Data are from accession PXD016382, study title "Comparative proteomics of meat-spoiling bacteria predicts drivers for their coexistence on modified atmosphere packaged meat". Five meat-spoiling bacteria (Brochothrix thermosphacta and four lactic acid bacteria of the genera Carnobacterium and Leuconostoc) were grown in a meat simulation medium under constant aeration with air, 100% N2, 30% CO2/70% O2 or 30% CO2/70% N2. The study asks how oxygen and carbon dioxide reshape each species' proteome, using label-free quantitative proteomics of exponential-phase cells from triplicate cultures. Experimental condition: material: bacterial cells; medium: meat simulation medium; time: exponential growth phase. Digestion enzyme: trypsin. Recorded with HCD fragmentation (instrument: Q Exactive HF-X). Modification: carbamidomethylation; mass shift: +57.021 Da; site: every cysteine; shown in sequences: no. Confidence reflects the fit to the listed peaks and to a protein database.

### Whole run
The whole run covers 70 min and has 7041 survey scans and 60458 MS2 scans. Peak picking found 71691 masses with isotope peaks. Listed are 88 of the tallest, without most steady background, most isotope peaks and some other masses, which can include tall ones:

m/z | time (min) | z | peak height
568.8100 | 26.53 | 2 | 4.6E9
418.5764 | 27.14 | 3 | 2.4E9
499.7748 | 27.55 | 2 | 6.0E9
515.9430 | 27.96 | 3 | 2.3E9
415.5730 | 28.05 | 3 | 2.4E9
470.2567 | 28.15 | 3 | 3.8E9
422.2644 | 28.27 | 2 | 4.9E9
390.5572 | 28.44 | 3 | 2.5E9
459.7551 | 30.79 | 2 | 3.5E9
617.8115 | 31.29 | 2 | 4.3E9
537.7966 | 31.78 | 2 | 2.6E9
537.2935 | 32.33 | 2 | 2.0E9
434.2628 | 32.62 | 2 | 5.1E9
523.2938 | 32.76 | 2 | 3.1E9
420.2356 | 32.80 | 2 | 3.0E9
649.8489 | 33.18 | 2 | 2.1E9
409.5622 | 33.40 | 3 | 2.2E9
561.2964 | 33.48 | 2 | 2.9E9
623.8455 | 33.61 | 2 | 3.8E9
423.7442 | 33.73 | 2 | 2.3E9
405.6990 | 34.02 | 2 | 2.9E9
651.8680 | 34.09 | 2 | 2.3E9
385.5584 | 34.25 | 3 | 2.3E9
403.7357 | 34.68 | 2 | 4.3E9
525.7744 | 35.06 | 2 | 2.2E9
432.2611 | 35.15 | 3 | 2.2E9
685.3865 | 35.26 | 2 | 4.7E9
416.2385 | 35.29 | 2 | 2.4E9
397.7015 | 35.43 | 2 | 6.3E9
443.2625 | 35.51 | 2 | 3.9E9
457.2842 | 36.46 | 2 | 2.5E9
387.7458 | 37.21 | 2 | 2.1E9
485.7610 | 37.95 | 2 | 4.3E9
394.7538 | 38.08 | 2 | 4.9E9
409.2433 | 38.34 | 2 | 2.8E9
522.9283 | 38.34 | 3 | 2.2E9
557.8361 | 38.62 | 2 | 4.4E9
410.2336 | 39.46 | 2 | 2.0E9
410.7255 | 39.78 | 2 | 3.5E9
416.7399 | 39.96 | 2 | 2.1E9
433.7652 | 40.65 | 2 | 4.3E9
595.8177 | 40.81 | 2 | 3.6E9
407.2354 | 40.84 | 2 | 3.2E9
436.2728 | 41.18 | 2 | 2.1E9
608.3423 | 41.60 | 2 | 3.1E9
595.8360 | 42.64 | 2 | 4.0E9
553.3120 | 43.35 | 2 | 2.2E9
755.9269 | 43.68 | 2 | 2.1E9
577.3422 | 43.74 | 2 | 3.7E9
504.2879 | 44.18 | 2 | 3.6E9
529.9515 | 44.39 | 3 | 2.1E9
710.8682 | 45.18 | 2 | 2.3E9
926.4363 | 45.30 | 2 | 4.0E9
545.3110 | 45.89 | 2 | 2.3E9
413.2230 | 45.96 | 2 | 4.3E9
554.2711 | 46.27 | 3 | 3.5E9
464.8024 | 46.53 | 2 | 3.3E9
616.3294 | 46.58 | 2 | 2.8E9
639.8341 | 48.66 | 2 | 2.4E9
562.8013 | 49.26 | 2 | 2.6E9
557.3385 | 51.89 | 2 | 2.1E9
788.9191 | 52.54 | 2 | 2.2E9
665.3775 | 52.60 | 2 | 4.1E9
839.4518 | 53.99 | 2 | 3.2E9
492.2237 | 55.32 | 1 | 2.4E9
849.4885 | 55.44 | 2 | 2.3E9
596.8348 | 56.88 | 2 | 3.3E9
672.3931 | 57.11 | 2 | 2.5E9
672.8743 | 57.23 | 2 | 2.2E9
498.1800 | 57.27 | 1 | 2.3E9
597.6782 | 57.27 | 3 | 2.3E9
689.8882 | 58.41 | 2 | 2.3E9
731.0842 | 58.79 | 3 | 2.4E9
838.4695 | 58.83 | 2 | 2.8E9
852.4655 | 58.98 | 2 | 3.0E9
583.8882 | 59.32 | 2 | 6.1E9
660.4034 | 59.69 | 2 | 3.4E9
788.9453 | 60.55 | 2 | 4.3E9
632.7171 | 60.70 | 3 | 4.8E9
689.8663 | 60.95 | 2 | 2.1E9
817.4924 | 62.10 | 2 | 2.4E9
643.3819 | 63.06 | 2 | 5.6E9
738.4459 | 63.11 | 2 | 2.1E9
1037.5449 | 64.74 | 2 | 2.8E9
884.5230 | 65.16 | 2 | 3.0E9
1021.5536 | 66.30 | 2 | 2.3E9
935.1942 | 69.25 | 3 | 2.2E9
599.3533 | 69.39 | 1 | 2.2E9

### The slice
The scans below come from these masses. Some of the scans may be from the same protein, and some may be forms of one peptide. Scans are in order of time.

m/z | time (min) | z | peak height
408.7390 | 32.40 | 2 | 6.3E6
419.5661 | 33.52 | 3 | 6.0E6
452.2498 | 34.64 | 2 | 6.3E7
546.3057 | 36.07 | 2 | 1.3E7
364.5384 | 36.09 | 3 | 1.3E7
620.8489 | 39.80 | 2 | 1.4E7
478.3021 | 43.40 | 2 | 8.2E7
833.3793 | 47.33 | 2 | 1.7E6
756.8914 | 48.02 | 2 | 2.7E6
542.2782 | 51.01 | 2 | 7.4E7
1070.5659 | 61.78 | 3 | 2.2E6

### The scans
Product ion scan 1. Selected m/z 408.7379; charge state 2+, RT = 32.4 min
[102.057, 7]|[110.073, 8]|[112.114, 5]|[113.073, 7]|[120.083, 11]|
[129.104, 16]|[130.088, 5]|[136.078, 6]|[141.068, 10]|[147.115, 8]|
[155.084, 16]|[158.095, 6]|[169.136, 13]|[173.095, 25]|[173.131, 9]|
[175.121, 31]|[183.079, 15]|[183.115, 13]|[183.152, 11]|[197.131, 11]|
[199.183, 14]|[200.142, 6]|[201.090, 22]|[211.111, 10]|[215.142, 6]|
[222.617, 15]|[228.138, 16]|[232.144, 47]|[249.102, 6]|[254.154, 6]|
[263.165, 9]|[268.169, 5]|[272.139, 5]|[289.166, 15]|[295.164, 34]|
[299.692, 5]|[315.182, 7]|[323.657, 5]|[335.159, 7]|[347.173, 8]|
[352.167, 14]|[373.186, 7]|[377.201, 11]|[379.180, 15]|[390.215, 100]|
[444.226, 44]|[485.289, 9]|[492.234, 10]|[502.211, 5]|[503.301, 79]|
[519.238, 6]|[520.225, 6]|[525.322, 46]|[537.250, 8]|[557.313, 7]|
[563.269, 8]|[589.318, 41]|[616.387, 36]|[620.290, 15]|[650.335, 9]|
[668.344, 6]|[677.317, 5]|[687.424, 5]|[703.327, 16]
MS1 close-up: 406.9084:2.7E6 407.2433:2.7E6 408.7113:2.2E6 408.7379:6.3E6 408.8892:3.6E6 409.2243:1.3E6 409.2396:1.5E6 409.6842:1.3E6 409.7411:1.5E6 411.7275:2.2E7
Interpreted peaks: 102.057 a1 | 158.095 y1-NH3 | 173.095 a2 | 175.121 y1 | 183.079 b2-H2O | 201.090 b2 | 272.139 y2-NH3 | 289.166 y2 | 299.692 y5-H2O^2+ | 373.186 y3-NH3 | 390.215 y3 | 485.289 y4-H2O | 503.301 y4 | 616.387 y5 | 687.424 y6
Proposed peptide: EALLTNR [99%]
Another precursor seems to contribute: QHSTTILPDGR [z=3] - 232.144 y2 | 347.173 y3 | 444.226 y4 | 557.313 y5 | 668.344 b6

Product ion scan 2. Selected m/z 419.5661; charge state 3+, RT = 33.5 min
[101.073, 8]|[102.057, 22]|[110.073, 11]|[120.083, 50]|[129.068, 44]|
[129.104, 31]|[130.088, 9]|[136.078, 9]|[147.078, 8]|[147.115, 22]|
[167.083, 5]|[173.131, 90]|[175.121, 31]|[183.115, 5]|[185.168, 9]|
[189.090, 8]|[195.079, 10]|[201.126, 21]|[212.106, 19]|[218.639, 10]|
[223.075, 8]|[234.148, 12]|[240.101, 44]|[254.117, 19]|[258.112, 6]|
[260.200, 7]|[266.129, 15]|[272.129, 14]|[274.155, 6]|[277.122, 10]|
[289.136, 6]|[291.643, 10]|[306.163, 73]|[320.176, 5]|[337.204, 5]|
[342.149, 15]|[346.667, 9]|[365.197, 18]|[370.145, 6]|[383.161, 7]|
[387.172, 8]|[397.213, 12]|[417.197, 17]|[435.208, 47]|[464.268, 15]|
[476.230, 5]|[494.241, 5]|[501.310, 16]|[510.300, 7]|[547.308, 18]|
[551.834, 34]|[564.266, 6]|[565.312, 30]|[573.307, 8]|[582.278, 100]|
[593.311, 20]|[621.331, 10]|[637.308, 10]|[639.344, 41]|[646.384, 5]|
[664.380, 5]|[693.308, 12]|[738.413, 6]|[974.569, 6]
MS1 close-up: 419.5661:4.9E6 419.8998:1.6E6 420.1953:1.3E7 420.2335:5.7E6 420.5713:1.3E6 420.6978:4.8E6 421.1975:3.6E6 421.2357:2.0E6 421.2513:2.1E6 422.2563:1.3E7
Interpreted peaks: 101.073 a2 | 102.057 imm(E) | 110.073 imm(H) | 129.068 b2 | 129.104 y1-H2O | 130.088 y1-NH3 | 147.115 y1 | 260.200 y2 | 266.129 b3 | 274.155 y5-H2O^2+ | 337.204 a4 | 365.197 b4 | 397.213 y7^2+ | 464.268 b5 | 501.310 y5-CH4SO | 565.312 y5 | 593.311 b6 | 664.380 y6
Proposed peptide: GAHVVEVGTM(ox)IK [99%]

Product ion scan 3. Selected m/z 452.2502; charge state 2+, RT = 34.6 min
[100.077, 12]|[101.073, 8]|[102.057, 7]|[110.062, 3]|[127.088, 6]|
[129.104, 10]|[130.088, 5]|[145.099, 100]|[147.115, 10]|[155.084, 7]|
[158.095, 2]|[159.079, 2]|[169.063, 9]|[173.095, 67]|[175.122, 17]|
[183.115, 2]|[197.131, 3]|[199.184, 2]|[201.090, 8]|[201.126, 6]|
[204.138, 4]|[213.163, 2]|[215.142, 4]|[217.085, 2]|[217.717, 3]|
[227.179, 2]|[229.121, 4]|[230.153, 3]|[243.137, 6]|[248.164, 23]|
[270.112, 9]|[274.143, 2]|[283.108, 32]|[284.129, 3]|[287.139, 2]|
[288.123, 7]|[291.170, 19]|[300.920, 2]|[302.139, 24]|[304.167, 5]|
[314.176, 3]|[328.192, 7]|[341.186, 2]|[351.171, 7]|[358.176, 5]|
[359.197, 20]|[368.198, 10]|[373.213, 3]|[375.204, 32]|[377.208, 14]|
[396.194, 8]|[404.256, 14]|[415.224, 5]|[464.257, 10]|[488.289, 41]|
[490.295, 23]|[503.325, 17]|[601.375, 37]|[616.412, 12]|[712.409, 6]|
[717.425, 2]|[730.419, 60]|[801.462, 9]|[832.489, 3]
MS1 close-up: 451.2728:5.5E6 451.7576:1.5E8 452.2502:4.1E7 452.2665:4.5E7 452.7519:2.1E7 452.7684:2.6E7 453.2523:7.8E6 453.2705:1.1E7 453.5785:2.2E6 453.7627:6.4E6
Interpreted peaks: 102.057 a1 | 129.104 y1-H2O | 130.088 y1-NH3 | 147.115 y1 | 159.079 a2 | 169.063 b2-H2O | 230.153 y2-H2O | 248.164 y2 | 283.108 b3-H2O | 359.197 y3-H2O | 377.208 y3 | 396.194 b4-H2O | 490.295 y4 | 717.425 y6
Proposed peptide: EGNLLETK [99%]
Another precursor seems to contribute: TAELIAER [z=2] - 173.095 b2 | 175.122 y1 | 302.139 b3 | 304.167 y2 | 375.204 y3 | 415.224 b4 | 488.289 y4 | 601.375 y5 | 730.419 y6 | 801.462 y7

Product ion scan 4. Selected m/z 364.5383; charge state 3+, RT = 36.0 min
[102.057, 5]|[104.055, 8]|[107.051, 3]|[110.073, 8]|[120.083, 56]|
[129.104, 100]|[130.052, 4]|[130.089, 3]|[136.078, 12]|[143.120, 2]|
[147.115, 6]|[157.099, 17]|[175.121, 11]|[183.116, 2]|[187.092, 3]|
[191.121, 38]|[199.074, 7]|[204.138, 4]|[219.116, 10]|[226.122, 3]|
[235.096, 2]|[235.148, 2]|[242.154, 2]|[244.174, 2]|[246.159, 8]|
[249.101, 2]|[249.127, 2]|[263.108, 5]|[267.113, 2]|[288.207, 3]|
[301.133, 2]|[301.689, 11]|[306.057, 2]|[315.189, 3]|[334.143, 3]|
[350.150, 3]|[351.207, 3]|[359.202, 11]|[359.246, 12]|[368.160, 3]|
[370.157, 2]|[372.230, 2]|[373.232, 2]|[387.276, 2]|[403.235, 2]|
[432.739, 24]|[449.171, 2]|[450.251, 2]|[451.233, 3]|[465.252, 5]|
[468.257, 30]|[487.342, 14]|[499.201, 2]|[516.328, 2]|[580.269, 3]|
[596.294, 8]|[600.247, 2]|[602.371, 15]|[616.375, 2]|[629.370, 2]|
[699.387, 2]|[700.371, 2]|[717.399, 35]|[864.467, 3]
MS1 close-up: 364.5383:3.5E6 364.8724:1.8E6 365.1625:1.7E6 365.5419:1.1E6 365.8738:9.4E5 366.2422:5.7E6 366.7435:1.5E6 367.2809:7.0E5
Interpreted peaks: 120.083 imm(F) | 129.104 a2 | 157.099 b2 | 175.121 y1 | 191.121 int(AF-CO) | 219.116 int(AF) | 244.174 y4^2+ | 246.159 y2 | 263.108 int(FD) | 301.689 y5^2+ | 334.143 int(AFD) | 359.202 y6^2+ | 359.246 y3 | 432.739 y7^2+ | 449.171 int(AFDD) | 468.257 y8^2+ | 487.342 y4 | 602.371 y5 | 699.387 y6-H2O | 700.371 y6-NH3 | 717.399 y6 | 864.467 y7
Proposed peptide: GVAFDDKIAR [99%]

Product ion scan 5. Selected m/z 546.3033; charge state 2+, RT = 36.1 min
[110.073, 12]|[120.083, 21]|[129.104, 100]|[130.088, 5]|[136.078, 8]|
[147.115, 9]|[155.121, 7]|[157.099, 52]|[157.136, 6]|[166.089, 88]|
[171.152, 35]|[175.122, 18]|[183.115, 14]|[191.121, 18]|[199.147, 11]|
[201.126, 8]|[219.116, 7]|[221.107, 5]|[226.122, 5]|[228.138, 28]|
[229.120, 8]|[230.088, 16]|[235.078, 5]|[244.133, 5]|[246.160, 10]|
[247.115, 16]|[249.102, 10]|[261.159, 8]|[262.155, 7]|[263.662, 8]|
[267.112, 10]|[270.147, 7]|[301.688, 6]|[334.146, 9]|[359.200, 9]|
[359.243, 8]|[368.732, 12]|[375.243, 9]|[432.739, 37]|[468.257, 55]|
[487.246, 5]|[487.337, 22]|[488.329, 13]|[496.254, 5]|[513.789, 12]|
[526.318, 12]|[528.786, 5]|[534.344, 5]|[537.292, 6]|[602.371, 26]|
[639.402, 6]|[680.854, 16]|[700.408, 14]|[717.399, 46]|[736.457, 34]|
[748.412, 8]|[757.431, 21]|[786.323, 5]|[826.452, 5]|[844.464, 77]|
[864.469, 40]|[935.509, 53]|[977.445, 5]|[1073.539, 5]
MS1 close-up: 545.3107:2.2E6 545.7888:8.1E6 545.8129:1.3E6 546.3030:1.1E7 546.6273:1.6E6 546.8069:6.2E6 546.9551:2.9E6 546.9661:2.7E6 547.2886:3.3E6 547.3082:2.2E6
Same neutral mass as scan 4, at another charge and at about the same time. Shared peaks include that scan's y3, y5, y5^2+, y6, y6^2+, y7, y7^2+ and y8^2+.
Interpreted peaks: 120.083 imm(F) | 129.104 a2 | 157.099 b2 | 175.122 y1 | 191.121 int(AF-CO) | 219.116 int(AF) | 228.138 b3 | 244.133 int(DK) | 246.160 y2 | 301.688 y5^2+ | 334.146 int(AFD) | 359.200 y6^2+ | 359.243 y3 | 432.739 y7^2+ | 468.257 y8^2+ | 602.371 y5 | 717.399 y6 | 864.469 y7 | 935.509 y8
Proposed peptide: GVAFDDKIAR [99%]

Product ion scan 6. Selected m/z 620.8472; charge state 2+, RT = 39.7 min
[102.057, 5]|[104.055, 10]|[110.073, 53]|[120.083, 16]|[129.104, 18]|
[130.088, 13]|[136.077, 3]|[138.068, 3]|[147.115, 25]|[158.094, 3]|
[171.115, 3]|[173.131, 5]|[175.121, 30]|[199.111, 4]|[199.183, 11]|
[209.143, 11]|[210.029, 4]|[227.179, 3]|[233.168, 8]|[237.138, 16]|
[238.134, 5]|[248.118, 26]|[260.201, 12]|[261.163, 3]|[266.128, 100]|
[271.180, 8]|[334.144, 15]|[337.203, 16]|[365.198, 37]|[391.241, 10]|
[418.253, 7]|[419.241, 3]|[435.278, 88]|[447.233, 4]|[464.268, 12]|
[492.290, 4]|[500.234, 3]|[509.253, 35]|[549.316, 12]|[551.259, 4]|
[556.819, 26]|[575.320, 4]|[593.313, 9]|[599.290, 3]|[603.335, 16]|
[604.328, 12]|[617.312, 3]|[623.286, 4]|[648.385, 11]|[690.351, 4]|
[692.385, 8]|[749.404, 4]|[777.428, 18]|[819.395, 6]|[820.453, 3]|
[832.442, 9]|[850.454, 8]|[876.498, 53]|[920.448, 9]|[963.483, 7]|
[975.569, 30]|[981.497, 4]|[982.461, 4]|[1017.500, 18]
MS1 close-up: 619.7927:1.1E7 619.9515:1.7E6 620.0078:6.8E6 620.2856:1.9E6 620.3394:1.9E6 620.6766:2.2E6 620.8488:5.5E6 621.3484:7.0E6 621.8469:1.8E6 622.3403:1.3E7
Compared with scan 2, this peptide measures about 16.00 Da lighter. Recurring here: scan 2's b3, b4, b5, b6, y1 and y2. Shifted by that mass: that scan's y5 to 549.316, y6 to 648.385.
Interpreted peaks: 102.057 imm(E) | 104.055 imm(M) | 110.073 imm(H) | 129.104 y1-H2O | 130.088 y1-NH3 | 147.115 y1 | 209.143 int(HV-CO) | 237.138 int(HV) | 238.134 a3 | 248.118 b3-H2O | 260.201 y2 | 266.128 b3 | 337.203 a4 | 365.198 b4 | 391.241 y3 | 464.268 b5 | 492.290 y4 | 549.316 y5 | 556.819 y10^2+ | 593.313 b6 | 648.385 y6 | 692.385 b7 | 749.404 b8 | 777.428 y7 | 832.442 b9-H2O | 850.454 b9 | 876.498 y8 | 963.483 b10-H2O | 975.569 y9 | 981.497 b10
Proposed peptide: GAHVVEVGTMIK [99%]

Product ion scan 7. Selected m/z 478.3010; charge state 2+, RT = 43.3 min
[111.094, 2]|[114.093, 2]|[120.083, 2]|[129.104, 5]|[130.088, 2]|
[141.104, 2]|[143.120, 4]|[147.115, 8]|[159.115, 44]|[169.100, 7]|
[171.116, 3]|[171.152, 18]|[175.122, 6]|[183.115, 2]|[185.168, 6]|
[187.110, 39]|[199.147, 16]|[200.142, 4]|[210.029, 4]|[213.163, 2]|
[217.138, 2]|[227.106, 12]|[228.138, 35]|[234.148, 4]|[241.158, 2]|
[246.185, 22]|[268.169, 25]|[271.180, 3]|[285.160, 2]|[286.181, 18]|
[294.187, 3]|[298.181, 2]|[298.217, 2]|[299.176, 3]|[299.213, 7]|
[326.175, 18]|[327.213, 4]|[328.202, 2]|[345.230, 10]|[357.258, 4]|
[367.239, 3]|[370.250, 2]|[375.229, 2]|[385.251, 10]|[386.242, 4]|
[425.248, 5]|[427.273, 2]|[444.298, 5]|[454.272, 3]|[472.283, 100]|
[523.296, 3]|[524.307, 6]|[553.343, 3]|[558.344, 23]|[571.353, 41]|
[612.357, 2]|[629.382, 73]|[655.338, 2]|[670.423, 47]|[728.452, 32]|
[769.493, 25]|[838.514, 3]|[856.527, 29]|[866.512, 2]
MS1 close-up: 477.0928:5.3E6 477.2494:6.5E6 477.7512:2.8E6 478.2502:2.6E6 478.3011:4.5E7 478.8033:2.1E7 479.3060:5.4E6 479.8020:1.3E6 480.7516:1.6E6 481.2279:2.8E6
Interpreted peaks: 129.104 y1-H2O | 130.088 y1-NH3 | 147.115 y1 | 159.115 a2 | 169.100 b2-H2O | 171.152 int(VV-CO) | 187.110 b2 | 199.147 int(VV) | 227.106 int(PE) | 246.185 y2 | 268.169 b3-H2O | 286.181 b3 | 298.217 int(VVV) | 326.175 int(VPE) | 367.239 b4-H2O | 375.229 y3 | 385.251 b4 | 425.248 int(VVPE) | 454.272 y4-H2O | 472.283 y4 | 553.343 y5-H2O | 571.353 y5 | 670.423 y6 | 769.493 y7 | 838.514 y8-H2O | 856.527 y8
Proposed peptide: VSVVVPEVK [99%]
Another precursor seems to contribute: GGLVANVGIR [z=2] - 175.122 y1 | 228.138 b3 | 345.230 y3 | 444.298 y4 | 558.344 y5 | 629.382 y6 | 728.452 y7

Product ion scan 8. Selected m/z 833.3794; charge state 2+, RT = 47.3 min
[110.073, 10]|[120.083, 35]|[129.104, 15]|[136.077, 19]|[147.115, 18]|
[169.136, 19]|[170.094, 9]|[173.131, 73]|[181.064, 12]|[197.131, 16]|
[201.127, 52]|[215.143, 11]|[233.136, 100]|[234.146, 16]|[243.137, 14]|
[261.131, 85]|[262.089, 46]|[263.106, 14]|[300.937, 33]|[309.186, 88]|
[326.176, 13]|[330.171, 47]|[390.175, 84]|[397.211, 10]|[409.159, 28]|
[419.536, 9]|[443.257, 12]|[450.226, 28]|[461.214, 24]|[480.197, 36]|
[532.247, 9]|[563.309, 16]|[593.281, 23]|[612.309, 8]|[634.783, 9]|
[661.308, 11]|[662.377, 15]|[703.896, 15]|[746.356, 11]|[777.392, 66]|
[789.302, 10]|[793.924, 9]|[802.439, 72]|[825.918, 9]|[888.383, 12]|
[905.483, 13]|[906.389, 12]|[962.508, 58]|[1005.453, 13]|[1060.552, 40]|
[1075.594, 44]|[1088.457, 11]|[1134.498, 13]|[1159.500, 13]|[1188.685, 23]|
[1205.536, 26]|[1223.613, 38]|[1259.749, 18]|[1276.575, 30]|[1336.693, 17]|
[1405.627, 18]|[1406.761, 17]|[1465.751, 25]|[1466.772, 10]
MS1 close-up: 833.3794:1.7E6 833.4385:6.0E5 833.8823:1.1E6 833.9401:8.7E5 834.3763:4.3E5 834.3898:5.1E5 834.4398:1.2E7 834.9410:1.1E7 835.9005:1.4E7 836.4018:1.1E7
Interpreted peaks: 110.073 imm(H) | 120.083 imm(F) | 197.131 b2-CH4SO | 233.136 a2 | 261.131 b2 | 326.176 b3-CH4SO | 390.175 b3 | 397.211 b4-CH4SO | 461.214 b4 | 532.247 b5 | 634.783 b11-H2O^2+ | 661.308 b6 | 746.356 y6 | 888.383 y7-H2O | 906.389 y7 | 1005.453 y8 | 1134.498 y9 | 1205.536 y10 | 1276.575 y11 | 1405.627 y12
Proposed peptide: M(ox)LEAAEVCHQTFDV [99%]

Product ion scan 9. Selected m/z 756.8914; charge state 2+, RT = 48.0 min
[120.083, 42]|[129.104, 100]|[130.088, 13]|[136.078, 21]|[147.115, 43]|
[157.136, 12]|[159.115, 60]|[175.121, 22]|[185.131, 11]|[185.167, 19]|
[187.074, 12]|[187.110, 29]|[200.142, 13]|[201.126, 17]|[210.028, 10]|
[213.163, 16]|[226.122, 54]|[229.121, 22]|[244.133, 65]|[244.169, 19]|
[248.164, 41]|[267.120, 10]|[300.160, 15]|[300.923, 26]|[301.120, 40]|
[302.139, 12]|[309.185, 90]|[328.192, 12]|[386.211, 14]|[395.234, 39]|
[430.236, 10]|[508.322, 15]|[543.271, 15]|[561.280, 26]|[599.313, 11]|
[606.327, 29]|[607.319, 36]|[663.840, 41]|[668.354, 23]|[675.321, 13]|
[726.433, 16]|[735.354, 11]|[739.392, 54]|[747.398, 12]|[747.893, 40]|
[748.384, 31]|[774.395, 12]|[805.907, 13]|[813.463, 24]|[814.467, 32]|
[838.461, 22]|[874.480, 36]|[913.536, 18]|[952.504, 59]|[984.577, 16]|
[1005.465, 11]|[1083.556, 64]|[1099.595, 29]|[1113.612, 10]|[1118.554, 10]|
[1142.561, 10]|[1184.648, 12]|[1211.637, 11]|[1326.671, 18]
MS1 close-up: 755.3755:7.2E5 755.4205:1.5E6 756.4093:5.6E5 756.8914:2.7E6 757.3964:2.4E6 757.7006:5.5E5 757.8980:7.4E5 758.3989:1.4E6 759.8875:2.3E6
Interpreted peaks: 120.083 imm(F) | 129.104 y1-H2O | 130.088 y1-NH3 | 147.115 y1 | 159.115 a2 | 187.110 b2 | 248.164 y2 | 302.139 b3 | 395.234 y3 | 430.236 b4 | 508.322 y4 | 543.271 b5-H2O | 561.280 b5 | 606.327 y10^2+ | 663.840 y11^2+ | 668.354 y5 | 675.321 b6 | 739.392 y6 | 747.893 parent-H2O^2+ | 748.384 parent-NH3^2+ | 774.395 b7 | 838.461 y7 | 952.504 y8 | 1005.465 b9 | 1083.556 y9 | 1118.554 b10 | 1211.637 y10 | 1326.671 y11
Proposed peptide: SVDKMNVACIFTK [99%]
Another precursor seems to contribute: GENLPQPGIPESFK [z=2] - 187.074 b2 | 301.120 b3 | 607.319 y5 | 874.480 y8 | 1099.595 y10

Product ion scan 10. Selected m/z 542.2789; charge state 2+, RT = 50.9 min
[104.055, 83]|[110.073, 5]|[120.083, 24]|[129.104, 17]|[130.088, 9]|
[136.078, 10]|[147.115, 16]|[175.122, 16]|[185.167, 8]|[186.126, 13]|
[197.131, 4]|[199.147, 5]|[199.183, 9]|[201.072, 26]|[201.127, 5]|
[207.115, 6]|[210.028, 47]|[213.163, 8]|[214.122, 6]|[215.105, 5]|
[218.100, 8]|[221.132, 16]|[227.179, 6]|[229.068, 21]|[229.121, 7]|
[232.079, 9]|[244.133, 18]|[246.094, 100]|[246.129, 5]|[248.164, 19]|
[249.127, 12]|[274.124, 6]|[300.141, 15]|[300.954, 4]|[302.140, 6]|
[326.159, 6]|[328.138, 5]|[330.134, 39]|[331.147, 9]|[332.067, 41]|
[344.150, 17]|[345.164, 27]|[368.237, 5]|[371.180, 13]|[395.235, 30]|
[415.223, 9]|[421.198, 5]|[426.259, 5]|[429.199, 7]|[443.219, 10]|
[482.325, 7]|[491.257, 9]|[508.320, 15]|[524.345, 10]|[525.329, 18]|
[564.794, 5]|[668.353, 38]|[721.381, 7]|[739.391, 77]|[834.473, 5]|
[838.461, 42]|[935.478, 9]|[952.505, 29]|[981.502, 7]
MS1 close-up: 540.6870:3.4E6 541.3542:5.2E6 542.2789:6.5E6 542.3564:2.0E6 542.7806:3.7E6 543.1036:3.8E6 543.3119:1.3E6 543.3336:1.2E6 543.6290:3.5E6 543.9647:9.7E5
Compared with scan 9, the neutral mass is about 429.22 Da lighter. Shared peaks include scan 9's y1, y2, y3, y4, y5, y6, y7 and y8. Shifted by that mass: that scan's b6 to 246.094 (b2 here), b7 to 345.164 (b3 here).
Interpreted peaks: 104.055 imm(M) | 120.083 imm(F) | 129.104 y1-H2O | 130.088 y1-NH3 | 147.115 y1 | 186.126 int(NV-CO) | 214.122 int(NV) | 218.100 a2 | 221.132 int(FT-CO) | 229.068 b2-NH3 | 232.079 int(AC) | 246.094 b2 | 246.129 int(CI-CO) | 248.164 y2 | 249.127 int(FT) | 274.124 int(CI) | 328.138 b3-NH3 | 331.147 int(VAC) | 345.164 b3 | 395.235 y3 | 421.198 int(CIF) | 508.320 y4 | 668.353 y5 | 721.381 y6-H2O | 739.391 y6 | 838.461 y7 | 935.478 y8-NH3 | 952.505 y8
Proposed peptide: MNVACIFTK [99%]

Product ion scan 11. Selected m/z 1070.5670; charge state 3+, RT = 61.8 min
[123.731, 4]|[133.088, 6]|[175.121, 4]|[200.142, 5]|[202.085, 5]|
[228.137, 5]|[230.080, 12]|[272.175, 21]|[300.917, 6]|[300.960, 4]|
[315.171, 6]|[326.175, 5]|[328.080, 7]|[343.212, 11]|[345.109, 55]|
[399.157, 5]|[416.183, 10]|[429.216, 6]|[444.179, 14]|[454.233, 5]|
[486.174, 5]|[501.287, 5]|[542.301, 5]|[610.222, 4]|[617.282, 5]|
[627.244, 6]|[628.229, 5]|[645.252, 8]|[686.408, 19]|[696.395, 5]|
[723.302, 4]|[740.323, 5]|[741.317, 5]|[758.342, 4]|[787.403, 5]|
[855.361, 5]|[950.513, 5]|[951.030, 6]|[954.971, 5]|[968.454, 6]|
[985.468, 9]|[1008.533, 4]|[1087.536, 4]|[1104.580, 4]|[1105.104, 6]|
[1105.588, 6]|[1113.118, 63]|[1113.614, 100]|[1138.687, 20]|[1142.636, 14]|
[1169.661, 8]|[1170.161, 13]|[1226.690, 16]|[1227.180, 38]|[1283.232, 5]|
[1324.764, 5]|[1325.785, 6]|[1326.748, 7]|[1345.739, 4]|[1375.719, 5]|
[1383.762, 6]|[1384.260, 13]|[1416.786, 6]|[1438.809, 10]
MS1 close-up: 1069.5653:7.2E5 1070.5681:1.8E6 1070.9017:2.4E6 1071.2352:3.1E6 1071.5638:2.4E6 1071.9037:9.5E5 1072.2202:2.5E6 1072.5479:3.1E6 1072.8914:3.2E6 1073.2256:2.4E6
Interpreted peaks: 175.121 y1 | 200.142 int(IN-CO) | 202.085 a2 | 228.137 int(IN) | 230.080 b2 | 272.175 y2 | 315.171 int(NSI) | 326.175 int(PLD) | 328.080 b3-NH3 | 343.212 y3 | 345.109 b3 | 416.183 a4 | 429.216 int(NSIN) | 444.179 b4 | 454.233 int(PLDQ) | 627.244 b6-H2O | 628.229 b6-NH3 | 645.252 b6 | 686.408 y6 | 740.323 b7-H2O | 741.317 b7-NH3 | 758.342 b7 | 855.361 b8-NH3 | 950.513 y16^2+ | 968.454 b9-NH3 | 985.468 b9 | 1104.580 y19-NH3^2+ | 1113.118 y19^2+ | 1113.614 y19^2+ isotope | 1138.687 y10 | 1169.661 y20^2+ | 1170.161 y20^2+ isotope | 1226.690 y21^2+ | 1283.232 y22^2+ | 1324.764 y11 | 1326.748 y23^2+ | 1375.719 b24-H2O^2+ | 1383.762 y24^2+ | 1384.260 y24^2+ isotope | 1438.809 y12
Proposed peptide: DNDVNSINIPLDQYAVNWPLNKPFVAPR [99%]

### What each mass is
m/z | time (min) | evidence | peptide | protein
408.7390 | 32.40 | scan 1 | EALLTNR | PmvaK
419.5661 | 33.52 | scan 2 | GAHVVEVGTM(ox)IK | Aspartokinase (A0A1D2LTU5)
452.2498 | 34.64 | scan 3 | EGNLLETK | Aspartokinase (A0A1D2LTU5)
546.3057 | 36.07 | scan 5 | GVAFDDKIAR | Aspartokinase (A0A1D2LTU5)
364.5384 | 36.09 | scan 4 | GVAFDDKIAR | Aspartokinase (A0A1D2LTU5)
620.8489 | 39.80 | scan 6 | GAHVVEVGTMIK | Aspartokinase (A0A1D2LTU5)
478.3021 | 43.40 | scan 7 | VSVVVPEVK | Aspartokinase (A0A1D2LTU5)
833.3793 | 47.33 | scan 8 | M(ox)LEAAEVCHQTFDV | Aspartokinase (A0A1D2LTU5)
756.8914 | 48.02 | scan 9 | SVDKMNVACIFTK | Aspartokinase (A0A1D2LTU5)
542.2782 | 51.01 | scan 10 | MNVACIFTK | Aspartokinase (A0A1D2LTU5)
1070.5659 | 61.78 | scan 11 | DNDVNSINIPLDQYAVNWPLNKPFVAPR | PmvaK

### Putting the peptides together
- Scans 1 and 11: 2 peptides of phosphomevalonate kinase (PmvaK, A0A1D2KFS0). These scans cover residues 42-69 and 269-275 of its 358 residues.
- Scans 2, 3, 4, 5, 6, 7, 8, 9 and 10: 7 peptides of Aspartokinase (CNY62_02760, A0A1D2LTU5). These scans cover residues 230-249, 254-263, 270-282 and 381-403 of its 403 residues.